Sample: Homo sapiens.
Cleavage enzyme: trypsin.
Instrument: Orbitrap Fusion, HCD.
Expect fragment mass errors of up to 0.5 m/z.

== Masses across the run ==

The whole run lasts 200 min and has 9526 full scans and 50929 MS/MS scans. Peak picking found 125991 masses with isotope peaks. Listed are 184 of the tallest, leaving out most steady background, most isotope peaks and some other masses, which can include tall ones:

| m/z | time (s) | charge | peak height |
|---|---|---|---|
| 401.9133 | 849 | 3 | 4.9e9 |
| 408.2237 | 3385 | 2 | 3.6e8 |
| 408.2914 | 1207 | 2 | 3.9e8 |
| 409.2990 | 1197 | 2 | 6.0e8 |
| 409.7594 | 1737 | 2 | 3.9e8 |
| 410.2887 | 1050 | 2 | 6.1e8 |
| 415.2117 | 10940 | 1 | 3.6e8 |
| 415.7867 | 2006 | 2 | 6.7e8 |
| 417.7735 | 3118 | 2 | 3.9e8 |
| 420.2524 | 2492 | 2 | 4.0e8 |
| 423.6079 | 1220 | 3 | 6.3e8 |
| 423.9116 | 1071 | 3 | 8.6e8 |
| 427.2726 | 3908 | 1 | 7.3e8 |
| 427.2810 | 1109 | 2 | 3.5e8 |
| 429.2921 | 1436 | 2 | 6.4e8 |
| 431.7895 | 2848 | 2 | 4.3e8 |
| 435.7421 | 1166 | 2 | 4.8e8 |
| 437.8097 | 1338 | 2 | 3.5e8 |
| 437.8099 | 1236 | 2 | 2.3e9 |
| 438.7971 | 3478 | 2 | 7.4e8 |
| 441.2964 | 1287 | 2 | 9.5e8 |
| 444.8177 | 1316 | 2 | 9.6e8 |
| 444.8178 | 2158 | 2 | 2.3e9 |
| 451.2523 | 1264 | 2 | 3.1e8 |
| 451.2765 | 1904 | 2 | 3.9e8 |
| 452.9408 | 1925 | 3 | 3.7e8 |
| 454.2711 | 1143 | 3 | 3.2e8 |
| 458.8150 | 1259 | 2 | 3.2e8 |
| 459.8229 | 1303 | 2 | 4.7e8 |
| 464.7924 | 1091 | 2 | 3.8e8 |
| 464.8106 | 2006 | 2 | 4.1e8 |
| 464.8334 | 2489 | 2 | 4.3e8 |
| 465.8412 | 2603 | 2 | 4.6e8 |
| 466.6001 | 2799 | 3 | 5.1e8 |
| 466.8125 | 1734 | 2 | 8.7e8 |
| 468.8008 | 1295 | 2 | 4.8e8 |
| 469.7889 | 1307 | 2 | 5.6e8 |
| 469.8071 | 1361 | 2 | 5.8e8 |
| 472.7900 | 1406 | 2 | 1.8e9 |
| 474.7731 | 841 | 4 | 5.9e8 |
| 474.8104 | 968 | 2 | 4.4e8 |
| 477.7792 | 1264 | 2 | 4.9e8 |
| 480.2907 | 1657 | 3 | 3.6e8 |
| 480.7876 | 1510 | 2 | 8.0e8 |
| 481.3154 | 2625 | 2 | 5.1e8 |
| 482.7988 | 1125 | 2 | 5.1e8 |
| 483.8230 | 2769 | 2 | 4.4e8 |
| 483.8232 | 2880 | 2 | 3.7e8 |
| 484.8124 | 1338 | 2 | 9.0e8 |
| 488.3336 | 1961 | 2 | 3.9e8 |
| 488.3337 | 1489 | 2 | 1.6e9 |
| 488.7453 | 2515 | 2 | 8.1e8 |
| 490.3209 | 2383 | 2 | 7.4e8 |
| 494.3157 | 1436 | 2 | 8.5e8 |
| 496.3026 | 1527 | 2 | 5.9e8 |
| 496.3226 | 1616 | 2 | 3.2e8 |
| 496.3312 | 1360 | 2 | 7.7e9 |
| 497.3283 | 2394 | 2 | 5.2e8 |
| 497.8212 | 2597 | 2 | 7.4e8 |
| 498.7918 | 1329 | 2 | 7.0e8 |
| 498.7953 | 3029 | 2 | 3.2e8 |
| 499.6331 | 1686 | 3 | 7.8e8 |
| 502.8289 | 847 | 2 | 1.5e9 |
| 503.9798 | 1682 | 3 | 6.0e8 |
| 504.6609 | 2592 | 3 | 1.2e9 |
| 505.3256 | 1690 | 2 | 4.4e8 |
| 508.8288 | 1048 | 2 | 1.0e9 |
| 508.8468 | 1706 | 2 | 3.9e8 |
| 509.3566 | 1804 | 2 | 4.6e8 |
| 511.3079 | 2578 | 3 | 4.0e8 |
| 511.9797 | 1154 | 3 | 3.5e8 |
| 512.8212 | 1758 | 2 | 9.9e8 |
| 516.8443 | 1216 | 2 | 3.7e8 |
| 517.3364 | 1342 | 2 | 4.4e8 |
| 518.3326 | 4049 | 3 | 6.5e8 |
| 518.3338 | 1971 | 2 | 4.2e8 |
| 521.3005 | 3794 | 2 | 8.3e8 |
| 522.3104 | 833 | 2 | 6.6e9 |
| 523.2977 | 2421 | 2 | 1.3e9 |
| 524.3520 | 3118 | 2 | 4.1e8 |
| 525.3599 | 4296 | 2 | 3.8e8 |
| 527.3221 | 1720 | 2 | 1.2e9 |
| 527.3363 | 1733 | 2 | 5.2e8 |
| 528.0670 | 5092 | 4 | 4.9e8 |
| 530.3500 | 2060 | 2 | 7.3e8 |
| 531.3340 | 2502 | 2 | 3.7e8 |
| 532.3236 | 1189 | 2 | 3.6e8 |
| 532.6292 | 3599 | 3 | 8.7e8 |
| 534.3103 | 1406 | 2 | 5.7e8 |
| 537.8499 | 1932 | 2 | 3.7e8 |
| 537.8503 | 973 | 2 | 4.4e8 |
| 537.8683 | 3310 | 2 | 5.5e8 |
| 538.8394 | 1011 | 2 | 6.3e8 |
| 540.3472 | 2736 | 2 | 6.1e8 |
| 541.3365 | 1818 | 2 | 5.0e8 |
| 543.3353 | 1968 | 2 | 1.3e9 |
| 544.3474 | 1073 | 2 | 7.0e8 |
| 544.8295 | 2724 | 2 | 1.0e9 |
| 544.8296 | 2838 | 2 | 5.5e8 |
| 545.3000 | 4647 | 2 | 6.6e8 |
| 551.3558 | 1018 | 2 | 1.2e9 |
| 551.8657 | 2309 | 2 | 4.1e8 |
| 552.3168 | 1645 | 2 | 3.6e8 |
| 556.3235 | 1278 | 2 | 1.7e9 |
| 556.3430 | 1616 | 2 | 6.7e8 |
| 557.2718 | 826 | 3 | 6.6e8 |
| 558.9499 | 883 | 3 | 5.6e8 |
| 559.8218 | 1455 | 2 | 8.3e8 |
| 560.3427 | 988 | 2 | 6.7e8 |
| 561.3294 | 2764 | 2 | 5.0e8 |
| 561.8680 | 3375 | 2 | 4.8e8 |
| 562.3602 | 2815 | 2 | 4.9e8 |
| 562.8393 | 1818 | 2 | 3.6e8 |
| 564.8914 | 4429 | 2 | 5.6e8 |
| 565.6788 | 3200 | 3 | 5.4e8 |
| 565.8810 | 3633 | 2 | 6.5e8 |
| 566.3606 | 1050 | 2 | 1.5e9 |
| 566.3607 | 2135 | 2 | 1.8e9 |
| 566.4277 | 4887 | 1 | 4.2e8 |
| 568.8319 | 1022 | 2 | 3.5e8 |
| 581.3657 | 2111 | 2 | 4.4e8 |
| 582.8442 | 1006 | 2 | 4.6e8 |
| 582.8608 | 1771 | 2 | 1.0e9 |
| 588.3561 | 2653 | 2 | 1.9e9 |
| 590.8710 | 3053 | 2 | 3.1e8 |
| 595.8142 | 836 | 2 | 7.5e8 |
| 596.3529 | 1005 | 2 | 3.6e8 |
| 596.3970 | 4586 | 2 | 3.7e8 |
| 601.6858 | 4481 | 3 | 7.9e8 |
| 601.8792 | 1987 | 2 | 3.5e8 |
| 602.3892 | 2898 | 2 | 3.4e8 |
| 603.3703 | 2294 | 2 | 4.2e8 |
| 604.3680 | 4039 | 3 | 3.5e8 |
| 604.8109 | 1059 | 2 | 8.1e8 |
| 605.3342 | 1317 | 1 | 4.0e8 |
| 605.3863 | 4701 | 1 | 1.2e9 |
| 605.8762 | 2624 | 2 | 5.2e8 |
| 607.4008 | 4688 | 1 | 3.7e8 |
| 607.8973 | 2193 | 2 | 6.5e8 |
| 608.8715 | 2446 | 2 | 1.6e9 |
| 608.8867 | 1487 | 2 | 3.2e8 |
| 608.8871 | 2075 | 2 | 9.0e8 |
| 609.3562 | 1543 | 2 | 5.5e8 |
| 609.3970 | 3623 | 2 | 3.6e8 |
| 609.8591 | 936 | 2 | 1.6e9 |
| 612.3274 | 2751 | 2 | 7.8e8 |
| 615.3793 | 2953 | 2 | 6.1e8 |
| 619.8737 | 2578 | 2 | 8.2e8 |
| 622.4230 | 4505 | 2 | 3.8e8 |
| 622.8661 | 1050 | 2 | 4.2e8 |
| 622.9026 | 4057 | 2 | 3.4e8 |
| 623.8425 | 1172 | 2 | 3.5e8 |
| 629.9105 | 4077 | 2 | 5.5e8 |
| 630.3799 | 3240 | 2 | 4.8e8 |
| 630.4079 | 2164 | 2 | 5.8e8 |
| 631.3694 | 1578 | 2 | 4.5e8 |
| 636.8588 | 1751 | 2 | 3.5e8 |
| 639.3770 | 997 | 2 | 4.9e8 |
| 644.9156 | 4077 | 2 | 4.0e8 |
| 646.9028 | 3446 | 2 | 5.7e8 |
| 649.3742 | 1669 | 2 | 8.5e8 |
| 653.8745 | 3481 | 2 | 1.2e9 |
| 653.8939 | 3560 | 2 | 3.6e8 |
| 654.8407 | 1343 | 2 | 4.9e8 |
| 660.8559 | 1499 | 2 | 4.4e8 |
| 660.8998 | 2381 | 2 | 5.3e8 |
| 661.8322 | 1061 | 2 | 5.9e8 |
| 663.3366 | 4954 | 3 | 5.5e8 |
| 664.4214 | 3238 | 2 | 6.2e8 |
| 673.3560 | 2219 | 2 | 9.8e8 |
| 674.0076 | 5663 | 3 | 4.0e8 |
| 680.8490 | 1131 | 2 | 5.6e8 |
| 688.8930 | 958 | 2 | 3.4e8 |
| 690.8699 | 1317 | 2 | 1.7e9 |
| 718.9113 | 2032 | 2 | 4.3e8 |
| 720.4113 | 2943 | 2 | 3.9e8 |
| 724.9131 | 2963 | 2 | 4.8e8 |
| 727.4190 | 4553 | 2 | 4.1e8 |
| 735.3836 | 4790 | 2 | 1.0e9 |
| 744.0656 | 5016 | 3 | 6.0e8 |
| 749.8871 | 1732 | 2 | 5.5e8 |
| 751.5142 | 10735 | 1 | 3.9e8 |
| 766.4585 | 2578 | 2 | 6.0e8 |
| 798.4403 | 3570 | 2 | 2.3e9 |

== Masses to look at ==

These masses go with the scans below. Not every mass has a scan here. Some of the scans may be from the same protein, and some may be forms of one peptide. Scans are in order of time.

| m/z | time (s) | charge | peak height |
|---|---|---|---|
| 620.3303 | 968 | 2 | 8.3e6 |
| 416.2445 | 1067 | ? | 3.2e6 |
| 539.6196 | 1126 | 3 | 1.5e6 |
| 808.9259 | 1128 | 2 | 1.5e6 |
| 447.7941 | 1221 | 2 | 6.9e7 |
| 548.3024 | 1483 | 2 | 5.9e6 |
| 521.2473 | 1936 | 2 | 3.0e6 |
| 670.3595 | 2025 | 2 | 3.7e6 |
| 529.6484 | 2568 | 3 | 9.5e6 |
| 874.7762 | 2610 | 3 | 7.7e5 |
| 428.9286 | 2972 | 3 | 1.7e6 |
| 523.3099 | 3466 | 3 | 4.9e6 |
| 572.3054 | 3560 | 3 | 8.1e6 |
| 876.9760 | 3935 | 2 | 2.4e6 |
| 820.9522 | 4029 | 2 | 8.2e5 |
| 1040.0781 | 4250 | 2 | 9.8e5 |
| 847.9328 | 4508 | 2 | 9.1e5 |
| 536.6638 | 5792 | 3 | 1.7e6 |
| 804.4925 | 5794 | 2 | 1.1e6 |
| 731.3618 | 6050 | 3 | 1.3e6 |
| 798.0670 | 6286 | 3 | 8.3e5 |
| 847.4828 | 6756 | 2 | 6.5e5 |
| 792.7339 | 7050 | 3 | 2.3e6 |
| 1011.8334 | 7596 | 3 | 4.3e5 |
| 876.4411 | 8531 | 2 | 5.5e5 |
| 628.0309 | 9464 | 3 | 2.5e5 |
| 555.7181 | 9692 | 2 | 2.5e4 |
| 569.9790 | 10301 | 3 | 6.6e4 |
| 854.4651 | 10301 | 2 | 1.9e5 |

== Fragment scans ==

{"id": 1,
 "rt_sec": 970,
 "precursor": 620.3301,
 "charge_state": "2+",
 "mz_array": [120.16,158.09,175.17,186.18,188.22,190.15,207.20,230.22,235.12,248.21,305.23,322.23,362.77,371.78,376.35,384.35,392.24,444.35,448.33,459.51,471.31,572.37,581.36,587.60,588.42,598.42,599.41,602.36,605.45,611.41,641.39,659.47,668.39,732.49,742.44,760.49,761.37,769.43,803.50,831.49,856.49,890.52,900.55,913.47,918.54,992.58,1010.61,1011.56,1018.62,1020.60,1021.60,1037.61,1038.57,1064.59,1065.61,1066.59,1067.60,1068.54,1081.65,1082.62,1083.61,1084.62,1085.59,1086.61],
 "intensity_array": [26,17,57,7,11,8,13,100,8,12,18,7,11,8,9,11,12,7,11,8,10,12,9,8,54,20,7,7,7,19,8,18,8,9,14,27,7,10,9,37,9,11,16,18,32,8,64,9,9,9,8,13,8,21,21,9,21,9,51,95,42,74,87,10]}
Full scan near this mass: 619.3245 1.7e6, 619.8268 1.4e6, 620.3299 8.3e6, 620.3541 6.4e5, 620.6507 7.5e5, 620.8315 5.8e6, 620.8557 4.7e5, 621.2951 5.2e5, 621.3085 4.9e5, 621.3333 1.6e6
Fragment annotation: 175.17 [y1+ +R], 322.23 [y2+ +F], 581.36 [y5+ +TAS], 668.39 [y6+ +S], 769.43 [y7+ +T], 856.49 [y8+ +S], 913.47 [y9+ +G], 384.35 [b2+ +(tmt)-PG], 471.31 [b3+ +S], 572.37 [b4+ +T], 659.47 [b5+ +S], 760.49 [b6+ +T], 831.49 [b7+ +A], 918.54 [b8+ +S], 1065.61 [b9+ +F], 305.23 [y2-NH3+], 392.24 [y3-NH3+], 641.39 [b5-H2O+], 742.44 [b6-H2O+], 900.55 [b8-H2O+], 732.49 [a6+], 803.50 [a7+], 890.52 [a8+], 1037.61 [a9+], 611.41 [parent-H2O++], 120.16 [immonium F], 761.37 [b6+ iso1], 1066.59 [b9+ iso1]
Likeliest peptide: (tmt)-PGSTSTASFR, confident, 99%

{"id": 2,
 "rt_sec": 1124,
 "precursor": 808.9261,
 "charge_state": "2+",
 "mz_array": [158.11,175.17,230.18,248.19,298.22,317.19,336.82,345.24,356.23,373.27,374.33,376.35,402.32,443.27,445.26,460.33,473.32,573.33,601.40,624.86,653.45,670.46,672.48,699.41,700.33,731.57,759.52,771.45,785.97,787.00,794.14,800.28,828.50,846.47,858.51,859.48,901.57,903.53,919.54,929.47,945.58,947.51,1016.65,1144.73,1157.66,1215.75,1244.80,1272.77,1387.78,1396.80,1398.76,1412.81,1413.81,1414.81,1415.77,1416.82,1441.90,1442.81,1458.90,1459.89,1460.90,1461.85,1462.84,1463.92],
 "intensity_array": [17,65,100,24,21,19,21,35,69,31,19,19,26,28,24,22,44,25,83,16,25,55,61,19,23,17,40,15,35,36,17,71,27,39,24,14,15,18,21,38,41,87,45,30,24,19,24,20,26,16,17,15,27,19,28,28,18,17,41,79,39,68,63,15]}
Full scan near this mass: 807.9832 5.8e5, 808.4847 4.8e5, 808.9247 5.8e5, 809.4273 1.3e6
Fragment annotation: 175.17 [y1+ +R], 373.27 [y3+ +PT], 460.33 [y4+ +S], 670.46 [y6+ +PL], 771.45 [y7+ +T], 858.51 [y8+ +S], 945.58 [y9+ +S], 1016.65 [y10+ +A], 1144.73 [y11+ +Q], 1215.75 [y12+ +A], 1272.77 [y13+ +G], 345.24 [b1+ +(tmt)-S(fo)], 402.32 [b2+ +G], 473.32 [b3+ +A], 601.40 [b4+ +Q], 672.48 [b5+ +A], 759.52 [b6+ +S], 846.47 [b7+ +S], 947.51 [b8+ +T], 1157.66 [b10+ +PL], 1244.80 [b11+ +S], 1442.81 [b13+ +PT], 158.11 [y1-NH3+], 356.23 [y3-NH3+], 443.27 [y4-NH3+], 653.45 [y6-NH3+], 828.50 [b7-H2O+], 317.19 [a1+], 445.26 [a3+], 919.54 [a8+], 573.33 [y5+ or a4+], 800.28 [parent-H2O++], 859.48 [y8+ iso1]
Likeliest peptide: (tmt)-S(fo)GAQASSTPLSPTR, probable, 90%

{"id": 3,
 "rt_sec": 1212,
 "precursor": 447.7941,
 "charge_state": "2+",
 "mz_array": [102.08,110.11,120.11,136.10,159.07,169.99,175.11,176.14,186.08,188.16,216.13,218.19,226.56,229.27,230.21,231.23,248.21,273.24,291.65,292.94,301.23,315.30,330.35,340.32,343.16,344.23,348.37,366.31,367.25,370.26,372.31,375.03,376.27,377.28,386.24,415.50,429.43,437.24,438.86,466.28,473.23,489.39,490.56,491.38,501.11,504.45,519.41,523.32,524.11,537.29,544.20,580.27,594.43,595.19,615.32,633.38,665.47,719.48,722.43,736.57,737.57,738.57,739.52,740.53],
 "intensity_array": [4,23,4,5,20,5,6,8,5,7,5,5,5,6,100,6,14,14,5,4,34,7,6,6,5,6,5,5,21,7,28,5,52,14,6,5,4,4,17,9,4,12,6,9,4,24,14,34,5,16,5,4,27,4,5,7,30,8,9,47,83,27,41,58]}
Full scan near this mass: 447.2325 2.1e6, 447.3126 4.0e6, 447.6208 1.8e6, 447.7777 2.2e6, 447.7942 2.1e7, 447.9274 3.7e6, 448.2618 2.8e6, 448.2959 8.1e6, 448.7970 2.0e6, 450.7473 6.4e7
Fragment annotation: none
Likeliest peptide: unidentified

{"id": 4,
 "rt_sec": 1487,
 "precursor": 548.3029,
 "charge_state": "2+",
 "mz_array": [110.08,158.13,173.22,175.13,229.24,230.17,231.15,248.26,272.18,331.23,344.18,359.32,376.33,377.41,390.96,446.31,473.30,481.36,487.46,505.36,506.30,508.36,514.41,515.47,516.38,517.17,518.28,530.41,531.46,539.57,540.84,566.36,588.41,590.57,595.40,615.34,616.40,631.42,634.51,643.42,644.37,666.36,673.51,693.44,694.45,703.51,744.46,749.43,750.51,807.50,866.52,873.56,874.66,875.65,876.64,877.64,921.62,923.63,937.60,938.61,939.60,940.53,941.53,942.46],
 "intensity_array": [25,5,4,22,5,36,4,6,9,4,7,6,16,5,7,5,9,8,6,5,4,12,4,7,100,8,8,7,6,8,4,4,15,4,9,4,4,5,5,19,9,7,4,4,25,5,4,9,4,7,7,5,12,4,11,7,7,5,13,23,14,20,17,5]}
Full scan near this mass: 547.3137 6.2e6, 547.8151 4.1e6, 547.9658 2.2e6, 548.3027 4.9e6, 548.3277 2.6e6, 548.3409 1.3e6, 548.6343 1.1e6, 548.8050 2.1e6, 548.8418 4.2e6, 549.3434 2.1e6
Fragment annotation: 175.13 [y1+ +R], 588.41 [y5+], 703.51 [y6+ +D], 508.36 [b2+ +(tmt)-YD], 595.40 [b3+ +S], 694.45 [b4+ +V], 807.50 [b5+ +I], 921.62 [b6+ +N], 158.13 [y1-NH3+], 272.18 [y2-NH3+], 539.57 [parent-H2O++]
Likeliest peptide: (tmt)-YDSVINR, probable, 90%

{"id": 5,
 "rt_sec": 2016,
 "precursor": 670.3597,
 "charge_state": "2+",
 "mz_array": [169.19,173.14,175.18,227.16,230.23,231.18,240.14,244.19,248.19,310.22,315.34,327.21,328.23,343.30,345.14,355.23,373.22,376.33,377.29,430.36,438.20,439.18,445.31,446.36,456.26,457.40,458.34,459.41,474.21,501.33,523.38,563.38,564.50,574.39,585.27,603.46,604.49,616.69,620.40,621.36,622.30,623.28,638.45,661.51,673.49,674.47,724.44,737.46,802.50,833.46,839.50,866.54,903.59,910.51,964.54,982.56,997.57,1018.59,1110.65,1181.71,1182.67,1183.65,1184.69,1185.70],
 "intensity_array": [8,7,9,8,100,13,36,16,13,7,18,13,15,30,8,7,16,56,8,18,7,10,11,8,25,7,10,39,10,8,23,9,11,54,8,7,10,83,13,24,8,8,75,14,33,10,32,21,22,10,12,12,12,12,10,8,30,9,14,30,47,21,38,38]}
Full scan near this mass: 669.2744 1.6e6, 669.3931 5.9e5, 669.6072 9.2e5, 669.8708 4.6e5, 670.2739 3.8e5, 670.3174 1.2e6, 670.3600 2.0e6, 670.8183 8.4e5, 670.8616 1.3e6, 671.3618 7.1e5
Fragment annotation: 376.33 [y1+ +K(tmt)], 564.50 [y3+ +GM], 724.44 [y4+ +C(cam)], 839.50 [y5+ +D], 910.51 [y6+ +A], 997.57 [y7+ +S], 343.30 [b1+ +(tmt)-L], 430.36 [b2+ +S], 501.33 [b3+ +A], 833.46 [b6+ +DC(cam)G], 964.54 [b7+ +M], 315.34 [a1+], 661.51 [parent-H2O++], 377.29 [y1+ iso1]
Likeliest peptide: (tmt)-LSADC(cam)GMK(tmt), confident, 99%

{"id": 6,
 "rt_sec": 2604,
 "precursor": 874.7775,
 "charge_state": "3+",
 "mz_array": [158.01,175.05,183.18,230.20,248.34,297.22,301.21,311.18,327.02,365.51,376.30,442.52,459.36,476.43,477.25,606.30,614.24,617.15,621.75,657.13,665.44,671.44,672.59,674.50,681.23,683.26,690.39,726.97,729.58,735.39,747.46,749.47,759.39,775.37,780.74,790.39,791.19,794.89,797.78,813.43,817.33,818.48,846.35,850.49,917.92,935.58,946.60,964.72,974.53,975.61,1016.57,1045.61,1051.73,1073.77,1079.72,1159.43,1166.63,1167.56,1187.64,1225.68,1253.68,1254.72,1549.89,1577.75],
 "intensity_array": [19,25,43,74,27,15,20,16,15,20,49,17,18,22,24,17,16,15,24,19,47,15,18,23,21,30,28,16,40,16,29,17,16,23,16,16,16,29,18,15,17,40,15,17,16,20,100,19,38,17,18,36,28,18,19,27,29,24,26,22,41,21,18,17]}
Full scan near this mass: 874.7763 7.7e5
Fragment annotation: 175.05 [y1+ +R], 476.43 [y4+ +TVT], 749.47 [y7+ +SSV], 935.58 [y9+ +S(fo)A], 1079.72 [y11+ +GS], 1166.63 [y12+ +S], 1253.68 [y13+ +S], 1577.75 [y17+], 301.21 [b1+ +(tmt)-A], 459.36 [b3+ +SA], 230.20 [b3++], 690.39 [b6+ +SGS], 747.46 [b7+ +G], 818.48 [b8+ +A], 946.60 [b9+ +Q], 1045.61 [b10+ +V], 1167.56 [y12+ iso1], 1254.72 [y13+ iso1]
Likeliest peptide: (tmt)-ASASGSGAQVGGPISSGSS(fo)ASSVTVTR, possible, 55%; or (tmt)-ASASGSGAQVGGPISS(fo)GSSASSVTVTR, unlikely, 10%; or (tmt)-ASASGSGAQVGGPISSGS(fo)SASSVTVTR, unlikely, 10%; or (tmt)-ASASGSGAQVGGPISSGSSAS(fo)SVTVTR, unlikely, 10%

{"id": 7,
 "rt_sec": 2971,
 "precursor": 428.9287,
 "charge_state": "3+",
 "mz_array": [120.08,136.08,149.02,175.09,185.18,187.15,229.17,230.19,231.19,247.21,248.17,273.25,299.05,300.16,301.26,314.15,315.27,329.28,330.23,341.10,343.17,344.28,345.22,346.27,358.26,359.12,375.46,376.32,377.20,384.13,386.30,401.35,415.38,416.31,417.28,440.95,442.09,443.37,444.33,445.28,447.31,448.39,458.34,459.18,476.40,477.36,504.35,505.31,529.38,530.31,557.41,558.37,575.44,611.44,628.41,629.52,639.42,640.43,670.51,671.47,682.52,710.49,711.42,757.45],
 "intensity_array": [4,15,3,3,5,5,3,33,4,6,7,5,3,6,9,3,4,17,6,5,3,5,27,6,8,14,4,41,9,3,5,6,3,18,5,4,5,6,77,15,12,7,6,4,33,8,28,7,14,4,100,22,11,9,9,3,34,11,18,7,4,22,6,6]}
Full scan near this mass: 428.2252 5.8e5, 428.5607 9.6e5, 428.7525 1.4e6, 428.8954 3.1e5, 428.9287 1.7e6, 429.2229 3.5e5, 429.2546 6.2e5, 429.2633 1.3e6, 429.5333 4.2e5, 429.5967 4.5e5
Fragment annotation: 376.32 [y1+ +K(tmt)], 447.31 [y2+ +A], 504.35 [y3+ +G], 575.44 [y4+ +A], 329.28 [b1+ +(tmt)-V], 476.40 [b2+ +F], 639.42 [b3+ +Y], 710.49 [b4+ +A], 358.26 [y1-H2O+], 458.34 [b2-H2O+], 301.26 [a1+], 611.44 [a3+], 120.08 [immonium F], 136.08 [immonium Y], 377.20 [y1+ iso1], 477.36 [b2+ iso1], 505.31 [y3+ iso1], 640.43 [b3+ iso1], 711.42 [b4+ iso1]
Likeliest peptide: (tmt)-VFYAAGAK(tmt), confident, 99%

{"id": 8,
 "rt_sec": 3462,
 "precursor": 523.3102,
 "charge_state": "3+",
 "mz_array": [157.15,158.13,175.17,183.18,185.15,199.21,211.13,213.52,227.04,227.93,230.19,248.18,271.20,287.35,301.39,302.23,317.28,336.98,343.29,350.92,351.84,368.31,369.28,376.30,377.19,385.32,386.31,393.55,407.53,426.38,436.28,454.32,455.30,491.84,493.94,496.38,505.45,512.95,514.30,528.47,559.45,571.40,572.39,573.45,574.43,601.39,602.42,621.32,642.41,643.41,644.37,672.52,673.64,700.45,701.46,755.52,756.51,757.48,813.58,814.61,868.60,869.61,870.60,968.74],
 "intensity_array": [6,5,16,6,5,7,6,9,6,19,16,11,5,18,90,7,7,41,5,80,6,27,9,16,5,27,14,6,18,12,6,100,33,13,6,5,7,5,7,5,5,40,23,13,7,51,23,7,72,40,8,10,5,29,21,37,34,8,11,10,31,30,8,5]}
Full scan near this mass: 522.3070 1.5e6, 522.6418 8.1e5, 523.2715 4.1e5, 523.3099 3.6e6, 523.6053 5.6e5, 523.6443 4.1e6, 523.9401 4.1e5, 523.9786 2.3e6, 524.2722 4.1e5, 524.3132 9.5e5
Fragment annotation: 175.17 [y1+ +R], 385.32 [y3+ +PL], 514.30 [y4+ +E], 571.40 [y5+ +G], 642.41 [y6+ +A], 755.52 [y7+ +I], 868.60 [y8+ +L], 317.28 [b1+ +(tmt)-S], 454.32 [b2+ +H], 227.93 [b2++], 601.39 [b3+ +F], 301.39 [b3++], 700.45 [b4+ +V], 350.92 [b4++], 813.58 [b5+ +L], 407.53 [b5++], 157.15 [y1-H2O+], 271.20 [y2-NH3+], 368.31 [y3-NH3+], 496.38 [y4-H2O+], 436.28 [b2-H2O+], 369.28 [y3-NH3+ iso1], 455.30 [b2+ iso1], 602.42 [b3+ iso1]
Likeliest peptide: (tmt)-SHFVLIAGEPLR, confident, 99%

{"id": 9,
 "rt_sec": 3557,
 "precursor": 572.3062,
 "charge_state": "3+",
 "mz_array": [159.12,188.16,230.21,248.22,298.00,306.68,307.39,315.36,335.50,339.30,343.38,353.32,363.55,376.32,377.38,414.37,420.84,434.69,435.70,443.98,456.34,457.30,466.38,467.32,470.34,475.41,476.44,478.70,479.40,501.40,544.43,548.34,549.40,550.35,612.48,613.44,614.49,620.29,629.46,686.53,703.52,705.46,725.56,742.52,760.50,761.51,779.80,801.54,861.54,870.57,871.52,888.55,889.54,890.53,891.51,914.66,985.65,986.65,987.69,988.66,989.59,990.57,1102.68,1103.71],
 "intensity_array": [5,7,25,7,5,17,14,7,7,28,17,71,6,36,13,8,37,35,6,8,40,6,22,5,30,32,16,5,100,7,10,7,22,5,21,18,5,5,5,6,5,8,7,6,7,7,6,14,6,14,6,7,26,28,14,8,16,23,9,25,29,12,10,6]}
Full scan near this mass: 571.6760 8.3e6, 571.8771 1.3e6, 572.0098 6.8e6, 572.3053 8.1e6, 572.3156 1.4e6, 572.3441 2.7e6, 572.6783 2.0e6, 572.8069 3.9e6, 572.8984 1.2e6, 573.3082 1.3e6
Fragment annotation: 376.32 [y1+ +K(tmt)], 475.41 [y2+ +V], 612.48 [y3+ +H], 306.68 [y3++], 470.34 [y6++ +DPD], 339.30 [b3++ +(tmt)-M(ox)HY], 988.66 [b6+ +VDP]
Likeliest peptide: (tmt)-M(ox)HYVDPDHVK(tmt), probable, 95%

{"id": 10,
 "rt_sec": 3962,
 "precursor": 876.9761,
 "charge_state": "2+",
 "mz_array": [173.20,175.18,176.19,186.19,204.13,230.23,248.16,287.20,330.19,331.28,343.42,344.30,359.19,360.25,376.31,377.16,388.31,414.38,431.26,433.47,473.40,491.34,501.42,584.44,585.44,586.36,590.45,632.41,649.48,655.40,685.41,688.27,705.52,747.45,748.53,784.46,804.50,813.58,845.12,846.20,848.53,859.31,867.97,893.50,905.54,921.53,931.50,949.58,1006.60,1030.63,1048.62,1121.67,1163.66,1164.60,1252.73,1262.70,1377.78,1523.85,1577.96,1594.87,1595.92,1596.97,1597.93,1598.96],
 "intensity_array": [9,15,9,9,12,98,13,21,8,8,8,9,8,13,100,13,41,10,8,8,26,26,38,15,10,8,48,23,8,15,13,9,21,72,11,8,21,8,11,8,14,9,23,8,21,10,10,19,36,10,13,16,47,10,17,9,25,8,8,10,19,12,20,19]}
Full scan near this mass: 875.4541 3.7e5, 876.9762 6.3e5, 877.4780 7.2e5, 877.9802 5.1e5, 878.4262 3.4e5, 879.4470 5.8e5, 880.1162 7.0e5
Fragment annotation: 376.31 [y1+ +K(tmt)], 491.34 [y2+ +D], 590.45 [y3+ +V], 705.52 [y4+ +D], 804.50 [y5+ +V], 905.54 [y6+ +T], 1006.60 [y7+ +T], 1121.67 [y8+ +D], 1252.73 [y9+ +M], 287.20 [b1+ +(tmt)-G], 388.31 [b2+ +T], 501.42 [b3+ +I], 632.41 [b4+ +M], 747.45 [b5+ +D], 848.53 [b6+ +T], 949.58 [b7+ +T], 1048.62 [b8+ +V], 1163.66 [b9+ +D], 1262.70 [b10+ +V], 1377.78 [b11+ +D], 931.50 [b7-H2O+], 1030.63 [b8-H2O+], 360.25 [a2+], 921.53 [a7+], 473.40 [a3+ or y2-H2O+], 867.97 [parent-H2O++], 377.16 [y1+ iso1], 748.53 [b5+ iso1], 1164.60 [b9+ iso1]
Likeliest peptide: (tmt)-GTIMDTTVDVDK(tmt), confident, 99%

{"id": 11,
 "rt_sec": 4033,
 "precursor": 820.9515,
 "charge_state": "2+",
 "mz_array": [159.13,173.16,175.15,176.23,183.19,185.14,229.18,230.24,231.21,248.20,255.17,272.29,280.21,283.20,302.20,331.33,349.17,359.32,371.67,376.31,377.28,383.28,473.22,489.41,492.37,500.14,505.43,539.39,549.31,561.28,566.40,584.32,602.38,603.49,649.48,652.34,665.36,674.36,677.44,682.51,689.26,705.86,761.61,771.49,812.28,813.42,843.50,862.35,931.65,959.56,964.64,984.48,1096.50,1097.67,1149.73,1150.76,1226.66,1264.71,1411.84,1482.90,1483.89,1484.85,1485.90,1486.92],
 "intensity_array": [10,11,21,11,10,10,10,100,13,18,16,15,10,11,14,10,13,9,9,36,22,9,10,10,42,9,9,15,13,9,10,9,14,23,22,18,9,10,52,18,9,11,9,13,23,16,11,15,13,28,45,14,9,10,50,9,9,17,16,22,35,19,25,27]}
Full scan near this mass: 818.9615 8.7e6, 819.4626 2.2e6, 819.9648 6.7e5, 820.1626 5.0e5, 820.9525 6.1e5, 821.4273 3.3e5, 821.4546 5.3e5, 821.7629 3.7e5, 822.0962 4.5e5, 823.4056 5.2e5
Fragment annotation: 175.15 [y1+ +R], 272.29 [y2+ +P], 682.51 [y6+], 964.64 [y9+ +PGQ], 1149.73 [y11+ +GQ], 1264.71 [y12+ +D], 377.28 [b1+ +(tmt)-F], 492.37 [b2+ +D], 549.31 [b3+ +G], 677.44 [b4+ +Q], 959.56 [b7+ +PGQ], 255.17 [y2-NH3+], 649.48 [a4+], 812.28 [parent-H2O++], 1150.76 [y11+ iso1]
Likeliest peptide: (tmt)-FDGQPGQPSLLPR, confident, 99%

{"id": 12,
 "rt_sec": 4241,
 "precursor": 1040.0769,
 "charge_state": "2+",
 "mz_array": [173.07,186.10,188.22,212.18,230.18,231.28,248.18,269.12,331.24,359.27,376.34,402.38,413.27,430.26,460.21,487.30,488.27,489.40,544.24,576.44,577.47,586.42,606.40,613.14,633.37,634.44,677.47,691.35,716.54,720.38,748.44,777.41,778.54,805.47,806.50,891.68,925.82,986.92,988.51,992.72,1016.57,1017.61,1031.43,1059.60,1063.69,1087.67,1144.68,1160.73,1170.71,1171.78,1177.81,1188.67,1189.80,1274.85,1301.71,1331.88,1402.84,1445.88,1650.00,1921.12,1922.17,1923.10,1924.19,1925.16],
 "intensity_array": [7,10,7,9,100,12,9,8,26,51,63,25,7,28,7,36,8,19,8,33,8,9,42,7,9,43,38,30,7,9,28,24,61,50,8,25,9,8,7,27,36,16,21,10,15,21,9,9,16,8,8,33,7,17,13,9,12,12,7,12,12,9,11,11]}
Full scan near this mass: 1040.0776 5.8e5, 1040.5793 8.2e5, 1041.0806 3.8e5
Fragment annotation: 376.34 [y1+ +K(tmt)], 489.40 [y2+ +L], 576.44 [y3+ +S], 677.47 [y4+ +T], 778.54 [y5+ +T], 891.68 [y6+ +I], 992.72 [y7+ +T], 1063.69 [y8+ +A], 1177.81 [y9+ +N], 1274.85 [y10+ +P], 1331.88 [y11+ +G], 1445.88 [y13+ +GG], 1650.00 [y15+ +GF], 359.27 [b1+ +(tmt)-E], 430.26 [b2+ +A], 487.30 [b3+ +G], 634.44 [b4+ +F], 691.35 [b5+ +G], 748.44 [b6+ +G], 805.47 [b7+ +G], 1016.57 [b9+ +PN], 1087.67 [b10+ +A], 1188.67 [b11+ +T], 1301.71 [b12+ +I], 1402.84 [b13+ +T], 1160.73 [y9-NH3+], 413.27 [b2-NH3+], 1170.71 [b11-H2O+], 331.24 [a1+], 402.38 [a2+], 606.40 [a4+], 720.38 [a6+], 777.41 [a7+], 988.51 [a9+], 1059.60 [a10+], 1031.43 [parent-H2O++], 488.27 [b3+ iso1], 577.47 [y3+ iso1], 806.50 [b7+ iso1], 1017.61 [b9+ iso1], 1171.78 [b11-H2O+ iso1], 1189.80 [b11+ iso1]
Likeliest peptide: (tmt)-EAGFGGGPNATITTSLK(tmt), confident, 99%

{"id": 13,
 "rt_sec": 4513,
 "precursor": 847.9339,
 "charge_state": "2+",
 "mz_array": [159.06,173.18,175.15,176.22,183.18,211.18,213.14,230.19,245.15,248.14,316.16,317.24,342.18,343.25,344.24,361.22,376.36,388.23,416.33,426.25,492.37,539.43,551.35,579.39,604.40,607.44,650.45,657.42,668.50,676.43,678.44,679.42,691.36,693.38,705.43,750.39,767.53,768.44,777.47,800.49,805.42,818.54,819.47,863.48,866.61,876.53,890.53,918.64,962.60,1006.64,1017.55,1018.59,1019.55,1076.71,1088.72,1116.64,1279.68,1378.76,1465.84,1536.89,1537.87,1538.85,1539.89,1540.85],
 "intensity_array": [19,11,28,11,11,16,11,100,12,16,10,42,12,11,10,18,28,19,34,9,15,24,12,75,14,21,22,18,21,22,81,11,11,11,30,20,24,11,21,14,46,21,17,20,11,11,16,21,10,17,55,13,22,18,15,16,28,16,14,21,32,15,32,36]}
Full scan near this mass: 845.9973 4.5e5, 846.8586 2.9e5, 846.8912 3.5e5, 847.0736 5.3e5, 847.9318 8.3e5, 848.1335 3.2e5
Fragment annotation: 175.15 [y1+ +R], 361.22 [y3+ +VS], 676.43 [y5+ +WE], 805.42 [y6+ +E], 1017.55 [y8+ +PD], 1116.64 [y9+ +V], 1279.68 [y10+ +Y], 1378.76 [y11+ +V], 317.24 [b1+ +(tmt)-S], 416.33 [b2+ +V], 579.39 [b3+ +Y], 678.44 [b4+ +V], 890.53 [b6+ +PD], 1019.55 [b7+ +E], 245.15 [y2-NH3+], 388.23 [a2+], 551.35 [a3+], 650.45 [a4+], 159.06 [immonium W], 679.42 [b4+ iso1], 1018.59 [y8+ iso1]
Likeliest peptide: (tmt)-SVYVPDEWEVSR, confident, 99%

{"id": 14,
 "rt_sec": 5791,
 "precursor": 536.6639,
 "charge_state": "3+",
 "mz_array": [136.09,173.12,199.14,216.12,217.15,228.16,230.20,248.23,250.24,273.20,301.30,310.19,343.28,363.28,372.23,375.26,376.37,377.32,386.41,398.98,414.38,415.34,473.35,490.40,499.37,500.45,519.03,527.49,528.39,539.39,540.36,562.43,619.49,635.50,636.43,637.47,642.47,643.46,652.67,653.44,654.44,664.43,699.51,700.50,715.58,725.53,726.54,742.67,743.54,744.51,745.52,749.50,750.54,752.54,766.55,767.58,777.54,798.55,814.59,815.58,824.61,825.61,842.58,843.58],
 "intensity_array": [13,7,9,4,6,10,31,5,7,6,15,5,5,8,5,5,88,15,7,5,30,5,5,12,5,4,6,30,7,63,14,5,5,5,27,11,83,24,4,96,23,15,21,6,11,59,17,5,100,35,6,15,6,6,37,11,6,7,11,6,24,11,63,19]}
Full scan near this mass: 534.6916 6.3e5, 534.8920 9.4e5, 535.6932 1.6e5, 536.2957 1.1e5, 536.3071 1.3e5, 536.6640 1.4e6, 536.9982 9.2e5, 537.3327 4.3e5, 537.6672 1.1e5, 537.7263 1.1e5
Fragment annotation: 376.37 [y1+ +K(tmt)], 539.39 [y2+ +Y], 653.44 [y3+ +N], 766.55 [y4+ +I], 301.30 [b1+ +(tmt)-A], 414.38 [b2+ +I], 527.49 [b3+ +I], 642.47 [b4+ +D], 743.54 [b5+ +T], 842.58 [b6+ +V], 635.50 [y3-H2O+], 636.43 [y3-NH3+], 749.50 [y4-NH3+], 725.53 [b5-H2O+], 363.28 [b5-H2O++], 824.61 [b6-H2O+], 273.20 [a1+], 386.41 [a2+], 499.37 [a3+], 136.09 [immonium Y], 377.32 [y1+ iso1], 415.34 [b2+ iso1], 528.39 [b3+ iso1], 540.36 [y2+ iso1], 637.47 [y3-NH3+ iso1], 643.46 [b4+ iso1], 726.54 [b5-H2O+ iso1], 744.51 [b5+ iso1], 750.54 [y4-NH3+ iso1], 767.58 [y4+ iso1], 825.61 [b6-H2O+ iso1], 843.58 [b6+ iso1]
Likeliest peptide: (tmt)-AIIDTVINYK(tmt), confident, 99%

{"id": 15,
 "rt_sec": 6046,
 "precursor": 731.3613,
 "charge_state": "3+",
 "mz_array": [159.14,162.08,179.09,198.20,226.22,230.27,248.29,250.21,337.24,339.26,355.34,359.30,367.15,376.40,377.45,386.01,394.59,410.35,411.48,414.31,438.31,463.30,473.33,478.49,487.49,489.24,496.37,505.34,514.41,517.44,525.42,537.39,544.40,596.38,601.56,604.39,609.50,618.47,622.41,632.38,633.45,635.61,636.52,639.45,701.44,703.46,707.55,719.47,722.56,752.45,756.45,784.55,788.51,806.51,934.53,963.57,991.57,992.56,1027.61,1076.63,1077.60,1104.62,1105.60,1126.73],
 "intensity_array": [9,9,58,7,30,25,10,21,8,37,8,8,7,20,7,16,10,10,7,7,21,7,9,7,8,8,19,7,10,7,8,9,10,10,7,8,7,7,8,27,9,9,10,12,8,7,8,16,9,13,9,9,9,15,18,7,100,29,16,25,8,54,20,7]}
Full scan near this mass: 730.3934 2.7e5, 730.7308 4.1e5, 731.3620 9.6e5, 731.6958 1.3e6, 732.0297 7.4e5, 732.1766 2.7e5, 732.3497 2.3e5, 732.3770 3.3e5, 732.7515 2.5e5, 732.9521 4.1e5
Fragment annotation: 179.09 [y1+ +C(cam)], 250.21 [y2+ +A], 337.24 [y3+ +S], 359.30 [b1+ +(tmt)-E], 517.44 [b3+ +GT], 632.38 [b4+ +D], 719.47 [b5+ +S], 806.51 [b6+ +S], 934.53 [b7+ +Q], 1104.62 [b9+ +GI], 601.56 [b10++ +P], 701.44 [b5-H2O+], 788.51 [b6-H2O+], 604.39 [a4+], 991.57 [y9+ or b8+], 633.45 [b4+ iso1], 1105.60 [b9+ iso1]
Likeliest peptide: (tmt)-EGTDSSQGIPQLVSNISAC(cam), confident, 98%

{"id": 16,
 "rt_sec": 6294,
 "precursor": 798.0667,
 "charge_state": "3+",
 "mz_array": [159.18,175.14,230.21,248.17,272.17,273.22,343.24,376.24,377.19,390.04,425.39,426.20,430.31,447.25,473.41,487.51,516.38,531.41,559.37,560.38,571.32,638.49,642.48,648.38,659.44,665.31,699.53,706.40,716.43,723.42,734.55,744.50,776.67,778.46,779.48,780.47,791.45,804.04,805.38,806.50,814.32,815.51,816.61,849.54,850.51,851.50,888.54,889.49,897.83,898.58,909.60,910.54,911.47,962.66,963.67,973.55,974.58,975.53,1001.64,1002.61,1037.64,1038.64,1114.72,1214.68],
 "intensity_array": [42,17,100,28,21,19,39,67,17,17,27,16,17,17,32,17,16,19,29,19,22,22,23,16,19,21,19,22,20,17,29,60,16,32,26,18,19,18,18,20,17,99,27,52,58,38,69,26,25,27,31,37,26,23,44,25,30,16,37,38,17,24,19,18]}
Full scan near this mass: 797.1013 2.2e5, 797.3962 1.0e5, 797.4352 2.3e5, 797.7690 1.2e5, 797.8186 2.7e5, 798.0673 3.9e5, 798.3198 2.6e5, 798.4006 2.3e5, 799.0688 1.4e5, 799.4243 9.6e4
Fragment annotation: 175.14 [y1+ +R], 272.17 [y2+ +P], 343.24 [y3+ +A], 571.32 [y5+ +EV], 734.55 [y6+ +Y], 791.45 [y7+ +G], 888.54 [y8+ +P], 1002.61 [y9+ +N], 516.38 [b3+ +(tmt)-ASQ], 744.50 [b5+ +LD], 815.51 [b6+ +A], 1001.64 [b7+ +W], 1114.72 [b8+ +L], 1037.64 [y18-H2O++], 159.18 [immonium W], 816.61 [b6+ iso1], 889.49 [y8+ iso1]
Likeliest peptide: (tmt)-ASQLDAWLEM(ox)NPGYEVAPR, confident, 99%

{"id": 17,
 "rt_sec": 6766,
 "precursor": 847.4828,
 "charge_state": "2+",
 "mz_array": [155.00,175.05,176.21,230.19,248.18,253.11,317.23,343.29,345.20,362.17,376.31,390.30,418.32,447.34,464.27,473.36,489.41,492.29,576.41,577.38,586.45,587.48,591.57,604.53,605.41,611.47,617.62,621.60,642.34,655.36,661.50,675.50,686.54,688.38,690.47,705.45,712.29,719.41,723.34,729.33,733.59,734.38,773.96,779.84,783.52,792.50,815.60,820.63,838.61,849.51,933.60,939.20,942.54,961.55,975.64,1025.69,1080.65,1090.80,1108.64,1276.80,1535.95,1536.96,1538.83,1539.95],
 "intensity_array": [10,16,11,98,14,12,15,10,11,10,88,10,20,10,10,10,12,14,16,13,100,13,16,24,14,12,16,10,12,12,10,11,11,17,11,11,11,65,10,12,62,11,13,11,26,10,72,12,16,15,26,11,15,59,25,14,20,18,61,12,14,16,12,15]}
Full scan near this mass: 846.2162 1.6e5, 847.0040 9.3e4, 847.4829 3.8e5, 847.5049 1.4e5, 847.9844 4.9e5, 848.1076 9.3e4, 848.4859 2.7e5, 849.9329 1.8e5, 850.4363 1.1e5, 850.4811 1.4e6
Fragment annotation: 376.31 [y1+ +K(tmt)], 489.41 [y2+ +L], 586.45 [y3+ +P], 733.59 [y4+ +F], 975.64 [y6+ +EI], 1090.80 [y7+ +D], 1276.80 [y8+ +W], 317.23 [b1+ +(tmt)-S], 418.32 [b2+ +T], 604.53 [b3+ +W], 719.41 [b4+ +D], 961.55 [b6+ +EI], 1108.64 [b7+ +F], 390.30 [a2+], 576.41 [a3+], 933.60 [a6+], 1080.65 [a7+], 838.61 [parent-H2O++], 587.48 [y3+ iso1]
Likeliest peptide: (tmt)-STWDEIFPLK(tmt), confident, 99%

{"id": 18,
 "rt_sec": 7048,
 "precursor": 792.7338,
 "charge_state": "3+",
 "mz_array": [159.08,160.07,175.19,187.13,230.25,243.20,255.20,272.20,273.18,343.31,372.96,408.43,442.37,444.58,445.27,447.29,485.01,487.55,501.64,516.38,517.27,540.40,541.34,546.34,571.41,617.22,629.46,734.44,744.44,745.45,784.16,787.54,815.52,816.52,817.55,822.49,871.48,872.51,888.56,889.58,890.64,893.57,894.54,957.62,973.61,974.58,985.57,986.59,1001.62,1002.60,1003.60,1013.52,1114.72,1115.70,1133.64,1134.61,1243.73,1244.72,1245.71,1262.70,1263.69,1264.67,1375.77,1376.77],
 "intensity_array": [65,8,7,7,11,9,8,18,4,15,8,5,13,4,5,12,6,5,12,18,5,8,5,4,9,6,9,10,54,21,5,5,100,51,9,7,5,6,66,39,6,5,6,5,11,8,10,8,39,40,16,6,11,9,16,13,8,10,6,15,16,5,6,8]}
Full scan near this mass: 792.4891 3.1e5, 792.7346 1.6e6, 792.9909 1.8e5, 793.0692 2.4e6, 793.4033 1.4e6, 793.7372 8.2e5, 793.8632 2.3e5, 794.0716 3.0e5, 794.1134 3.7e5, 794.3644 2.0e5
Relative to scan 16, the neutral mass is about 16.00 Da lighter. Shared peaks include that scan's b8+, y1+, y2+, y3+, y5+, y6+, y8+ and y9+.
Fragment annotation: 175.19 [y1+ +R], 272.20 [y2+ +P], 343.31 [y3+ +A], 442.37 [y4+ +V], 571.41 [y5+ +E], 734.44 [y6+ +Y], 888.56 [y8+ +PG], 1002.60 [y9+ +N], 1133.64 [y10+ +M], 1262.70 [y11+ +E], 1375.77 [y12+ +L], 516.38 [b3+ +(tmt)-ASQ], 629.46 [b4+ +L], 744.44 [b5+ +D], 815.52 [b6+ +A], 1001.62 [b7+ +W], 1114.72 [b8+ +L], 1243.73 [b9+ +E], 255.20 [y2-NH3+], 871.48 [y8-NH3+], 985.57 [y9-NH3+], 894.54 [b14-H2O++], 787.54 [a6+], 973.61 [a7+], 501.64 [y9++ or b7++], 159.08 [immonium W], 517.27 [b3+ iso1], 745.45 [b5+ iso1], 816.52 [b6+ iso1], 889.58 [y8+ iso1], 986.59 [y9-NH3+ iso1], 1003.60 [y9+ iso1], 1115.70 [b8+ iso1], 1134.61 [y10+ iso1]
Likeliest peptide: (tmt)-ASQLDAWLEMNPGYEVAPR, confident, 99%

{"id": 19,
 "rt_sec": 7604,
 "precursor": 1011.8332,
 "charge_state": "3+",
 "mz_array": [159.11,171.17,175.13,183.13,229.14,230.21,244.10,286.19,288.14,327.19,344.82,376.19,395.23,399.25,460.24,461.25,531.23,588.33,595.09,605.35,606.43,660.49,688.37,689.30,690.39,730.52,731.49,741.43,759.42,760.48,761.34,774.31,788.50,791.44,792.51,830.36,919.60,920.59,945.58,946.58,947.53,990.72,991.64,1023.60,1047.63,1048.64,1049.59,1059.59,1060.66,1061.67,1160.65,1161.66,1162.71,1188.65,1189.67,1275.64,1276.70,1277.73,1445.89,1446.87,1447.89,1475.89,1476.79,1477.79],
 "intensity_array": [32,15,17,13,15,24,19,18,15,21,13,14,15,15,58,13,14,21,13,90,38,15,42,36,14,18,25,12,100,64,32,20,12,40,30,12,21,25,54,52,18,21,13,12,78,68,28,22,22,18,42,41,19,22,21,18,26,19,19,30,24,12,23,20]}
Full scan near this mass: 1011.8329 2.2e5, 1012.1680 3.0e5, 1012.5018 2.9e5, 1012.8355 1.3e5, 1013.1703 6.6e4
Fragment annotation: 175.13 [y1+ +R], 395.23 [y3+ +GY], 605.35 [y5+ +PL], 791.44 [y7+ +GE], 919.60 [y8+ +Q], 1047.63 [y10+ +GA], 1160.65 [y11+ +I], 1275.64 [y12+ +D], 1445.89 [y14+ +GL], 460.24 [b2+ +(tmt)-TE], 688.37 [b4+ +PM], 344.82 [b4++], 759.42 [b5+ +A], 945.58 [b6+ +W], 1059.59 [b7+ +N], 1188.65 [b8+ +E], 588.33 [y5-NH3+], 774.31 [y7-NH3+], 741.43 [b5-H2O+], 159.11 [immonium W], 461.25 [b2+ iso1], 606.43 [y5+ iso1], 760.48 [b5+ iso1]
Likeliest peptide: (tmt)-TEPMAWNETADLGLDIGAQGEPLGYR, confident, 99%

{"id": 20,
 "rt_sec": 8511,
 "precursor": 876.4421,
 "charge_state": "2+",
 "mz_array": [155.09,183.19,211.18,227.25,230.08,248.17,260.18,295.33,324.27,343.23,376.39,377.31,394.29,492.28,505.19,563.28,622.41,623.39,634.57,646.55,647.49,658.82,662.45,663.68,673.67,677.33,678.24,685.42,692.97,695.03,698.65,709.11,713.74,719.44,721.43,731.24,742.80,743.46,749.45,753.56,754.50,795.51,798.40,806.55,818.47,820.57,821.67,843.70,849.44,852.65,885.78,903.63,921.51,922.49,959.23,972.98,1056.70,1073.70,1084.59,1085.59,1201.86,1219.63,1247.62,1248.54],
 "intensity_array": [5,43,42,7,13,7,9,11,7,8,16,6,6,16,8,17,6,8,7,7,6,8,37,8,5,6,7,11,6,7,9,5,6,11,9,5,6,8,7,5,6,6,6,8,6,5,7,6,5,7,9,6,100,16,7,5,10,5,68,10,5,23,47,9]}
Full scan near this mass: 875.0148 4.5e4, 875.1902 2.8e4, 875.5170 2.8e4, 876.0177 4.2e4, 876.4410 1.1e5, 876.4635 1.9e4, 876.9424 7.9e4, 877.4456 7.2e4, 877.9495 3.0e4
Fragment annotation: 295.33 [y2+ +IY], 505.19 [y4+ +PI], 377.31 [b1+ +(tmt)-F], 492.28 [b2+ +D], 563.28 [b3+ +A], 662.45 [b4+ +V], 749.45 [b5+ +S], 806.55 [b6+ +G], 921.51 [b7+ +D], 1084.59 [b8+ +Y], 1247.62 [b9+ +Y], 903.63 [b7-H2O+], 634.57 [a4+], 721.43 [a5+], 1219.63 [a9+], 922.49 [b7+ iso1], 1085.59 [b8+ iso1], 1248.54 [b9+ iso1]
Likeliest peptide: (tmt)-FDAVSGDYYPIIY, confident, 99%

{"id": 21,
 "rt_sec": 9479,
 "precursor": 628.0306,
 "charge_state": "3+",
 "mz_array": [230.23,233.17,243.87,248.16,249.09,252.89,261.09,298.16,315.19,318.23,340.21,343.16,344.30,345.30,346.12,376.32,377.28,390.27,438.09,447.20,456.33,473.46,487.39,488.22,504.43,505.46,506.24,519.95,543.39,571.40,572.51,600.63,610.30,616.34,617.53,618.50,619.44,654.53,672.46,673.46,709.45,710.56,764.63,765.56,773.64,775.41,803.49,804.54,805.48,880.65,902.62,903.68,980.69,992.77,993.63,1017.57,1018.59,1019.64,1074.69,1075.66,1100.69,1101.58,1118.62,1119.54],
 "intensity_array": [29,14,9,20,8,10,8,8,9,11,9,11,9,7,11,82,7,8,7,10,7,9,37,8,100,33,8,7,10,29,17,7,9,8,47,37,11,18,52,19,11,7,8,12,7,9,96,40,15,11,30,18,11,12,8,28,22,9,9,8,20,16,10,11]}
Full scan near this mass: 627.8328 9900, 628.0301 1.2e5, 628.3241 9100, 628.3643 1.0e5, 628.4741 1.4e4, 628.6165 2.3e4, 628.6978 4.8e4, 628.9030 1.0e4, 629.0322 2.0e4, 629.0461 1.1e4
Fragment annotation: 376.32 [y1+ +K(tmt)], 504.43 [y2+ +Q], 252.89 [y2++], 617.53 [y3+ +L], 764.63 [y4+ +F], 980.69 [y6+ +DT], 343.16 [b1+ +(tmt)-L], 456.33 [b2+ +L], 571.40 [b3+ +D], 672.46 [b4+ +T], 803.49 [b5+ +M], 902.62 [b6+ +V], 1017.57 [b7+ +D], 1118.62 [b8+ +T], 487.39 [y2-NH3+], 654.53 [b4-H2O+], 543.39 [a3+], 377.28 [y1+ iso1], 488.22 [y2-NH3+ iso1], 505.46 [y2+ iso1], 673.46 [b4+ iso1], 804.54 [b5+ iso1], 903.68 [b6+ iso1], 1018.59 [b7+ iso1]
Likeliest peptide: (tmt)-LLDTMVDTFLQK(tmt), confident, 99%

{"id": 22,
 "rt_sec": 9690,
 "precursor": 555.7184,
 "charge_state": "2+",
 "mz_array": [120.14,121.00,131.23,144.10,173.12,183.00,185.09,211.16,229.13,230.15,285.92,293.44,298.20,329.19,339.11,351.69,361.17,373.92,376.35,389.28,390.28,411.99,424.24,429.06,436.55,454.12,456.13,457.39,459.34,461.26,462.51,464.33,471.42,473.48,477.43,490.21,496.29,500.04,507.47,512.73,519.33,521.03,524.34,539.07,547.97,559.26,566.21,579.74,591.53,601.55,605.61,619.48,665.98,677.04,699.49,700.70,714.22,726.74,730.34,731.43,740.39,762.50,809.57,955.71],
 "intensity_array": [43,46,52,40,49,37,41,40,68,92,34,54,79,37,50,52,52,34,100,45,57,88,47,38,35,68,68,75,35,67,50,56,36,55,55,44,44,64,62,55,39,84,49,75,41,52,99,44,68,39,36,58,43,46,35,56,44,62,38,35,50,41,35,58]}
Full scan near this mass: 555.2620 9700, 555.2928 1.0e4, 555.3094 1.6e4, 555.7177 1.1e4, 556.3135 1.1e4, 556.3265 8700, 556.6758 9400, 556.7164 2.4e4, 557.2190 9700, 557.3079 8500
Fragment annotation: none
Likeliest peptide: no reliable match

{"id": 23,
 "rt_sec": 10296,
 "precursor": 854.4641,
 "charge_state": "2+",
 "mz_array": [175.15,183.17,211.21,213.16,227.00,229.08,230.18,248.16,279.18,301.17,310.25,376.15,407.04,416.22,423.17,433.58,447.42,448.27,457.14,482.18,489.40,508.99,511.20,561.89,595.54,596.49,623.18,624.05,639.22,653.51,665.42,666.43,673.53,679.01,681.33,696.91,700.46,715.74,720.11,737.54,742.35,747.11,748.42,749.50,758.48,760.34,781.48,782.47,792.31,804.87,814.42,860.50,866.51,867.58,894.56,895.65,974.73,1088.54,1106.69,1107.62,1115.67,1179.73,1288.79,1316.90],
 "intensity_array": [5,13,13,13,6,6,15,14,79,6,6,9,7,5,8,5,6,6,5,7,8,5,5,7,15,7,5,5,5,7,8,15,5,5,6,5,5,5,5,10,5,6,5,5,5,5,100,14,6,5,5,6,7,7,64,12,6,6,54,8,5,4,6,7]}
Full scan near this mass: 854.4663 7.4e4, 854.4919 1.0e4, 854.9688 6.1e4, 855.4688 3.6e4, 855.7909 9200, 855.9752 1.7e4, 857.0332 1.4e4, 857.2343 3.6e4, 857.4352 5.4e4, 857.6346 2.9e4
Fragment annotation: 279.18 [y2+ +PY], 814.42 [y7+], 301.17 [b1+ +(tmt)-A], 595.54 [b3+ +FF], 666.43 [b4+ +A], 781.48 [b5+ +D], 894.56 [b6+ +L], 1106.69 [b8+ +PD], 1316.90 [b10+ +PL], 1088.54 [b8-H2O+], 1288.79 [a10+], 596.49 [b3+ iso1], 782.47 [b5+ iso1], 895.65 [b6+ iso1], 1107.62 [b8+ iso1]
Likeliest peptide: (tmt)-AFFADLPDPLIPY, confident, 99%

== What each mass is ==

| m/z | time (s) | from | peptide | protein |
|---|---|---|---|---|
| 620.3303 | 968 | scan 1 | (tmt)-PGSTSTASFR | VAPA |
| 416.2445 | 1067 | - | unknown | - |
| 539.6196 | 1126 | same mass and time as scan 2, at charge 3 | (tmt)-S(fo)GAQASSTPLSPTR | LMNA |
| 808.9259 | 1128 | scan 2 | (tmt)-S(fo)GAQASSTPLSPTR | LMNA |
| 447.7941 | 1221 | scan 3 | unknown | - |
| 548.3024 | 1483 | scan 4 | (tmt)-YDSVINR | PCF11 |
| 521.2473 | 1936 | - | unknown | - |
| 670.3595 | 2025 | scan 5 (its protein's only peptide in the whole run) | (tmt)-LSADC(cam)GMK(tmt) | RAB39A (rests on one peptide) |
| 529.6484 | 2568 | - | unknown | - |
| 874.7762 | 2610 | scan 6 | (tmt)-ASASGSGAQVGGPISSGSS(fo)ASSVTVTR (site uncertain) | LMNA |
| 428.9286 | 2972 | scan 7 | (tmt)-VFYAAGAK(tmt) | DHRS7B |
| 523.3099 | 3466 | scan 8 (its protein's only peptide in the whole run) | (tmt)-SHFVLIAGEPLR | PIR (rests on one peptide) |
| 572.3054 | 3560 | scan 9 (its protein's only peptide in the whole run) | (tmt)-M(ox)HYVDPDHVK(tmt) | ST3GAL5 (rests on one peptide) |
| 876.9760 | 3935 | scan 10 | (tmt)-GTIMDTTVDVDK(tmt) | DHRS7B |
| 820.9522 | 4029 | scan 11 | (tmt)-FDGQPGQPSLLPR | PCF11 |
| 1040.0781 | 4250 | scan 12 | (tmt)-EAGFGGGPNATITTSLK(tmt) | CENPB |
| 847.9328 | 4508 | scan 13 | (tmt)-SVYVPDEWEVSR | INSR |
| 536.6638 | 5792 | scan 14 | (tmt)-AIIDTVINYK(tmt) | SMARCA2 |
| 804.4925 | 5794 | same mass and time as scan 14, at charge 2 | (tmt)-AIIDTVINYK(tmt) | SMARCA2 |
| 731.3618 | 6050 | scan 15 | (tmt)-EGTDSSQGIPQLVSNISAC(cam) | CCT7 |
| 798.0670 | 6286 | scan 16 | (tmt)-ASQLDAWLEM(ox)NPGYEVAPR | SMARCA2 |
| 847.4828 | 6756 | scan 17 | (tmt)-STWDEIFPLK(tmt) | PCF11 |
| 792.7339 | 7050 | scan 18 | (tmt)-ASQLDAWLEMNPGYEVAPR | SMARCA2 |
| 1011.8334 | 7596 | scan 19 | (tmt)-TEPMAWNETADLGLDIGAQGEPLGYR | CTNNB1 |
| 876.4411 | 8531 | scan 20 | (tmt)-FDAVSGDYYPIIY | CLPTM1 |
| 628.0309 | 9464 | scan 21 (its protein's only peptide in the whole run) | (tmt)-LLDTMVDTFLQK(tmt) | PMF1 (rests on one peptide) |
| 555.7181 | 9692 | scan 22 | unknown | - |
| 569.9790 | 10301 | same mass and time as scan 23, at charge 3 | (tmt)-AFFADLPDPLIPY | ARHGAP5 |
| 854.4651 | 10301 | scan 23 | (tmt)-AFFADLPDPLIPY | ARHGAP5 |

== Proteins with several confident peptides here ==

- Scans 2 and 6: 2 peptides of Prelamin-A/C (LMNA, P02545). These scans cover residues 12-25 and 598-624 of its 664 residues.
- Scans 4, 11 and 17: 3 peptides of Pre-mRNA cleavage complex 2 protein Pcf11 (PCF11, O94913). These scans cover residues 120-129, 1039-1051 and 1330-1336 of its 1555 residues.
- Scans 7 and 10: 2 peptides of Dehydrogenase/reductase SDR family member 7B (DHRS7B, Q6IAN0). These scans cover residues 71-78 and 149-160 of its 325 residues.
- Scans 14, 16 and 18: 2 peptides of SWI/SNF-related matrix-associated actin-dependent regulator of chromatin subfamily A member 2 (SMARCA2, P51531). These scans cover residues 614-632 and 1389-1398 of its 1590 residues.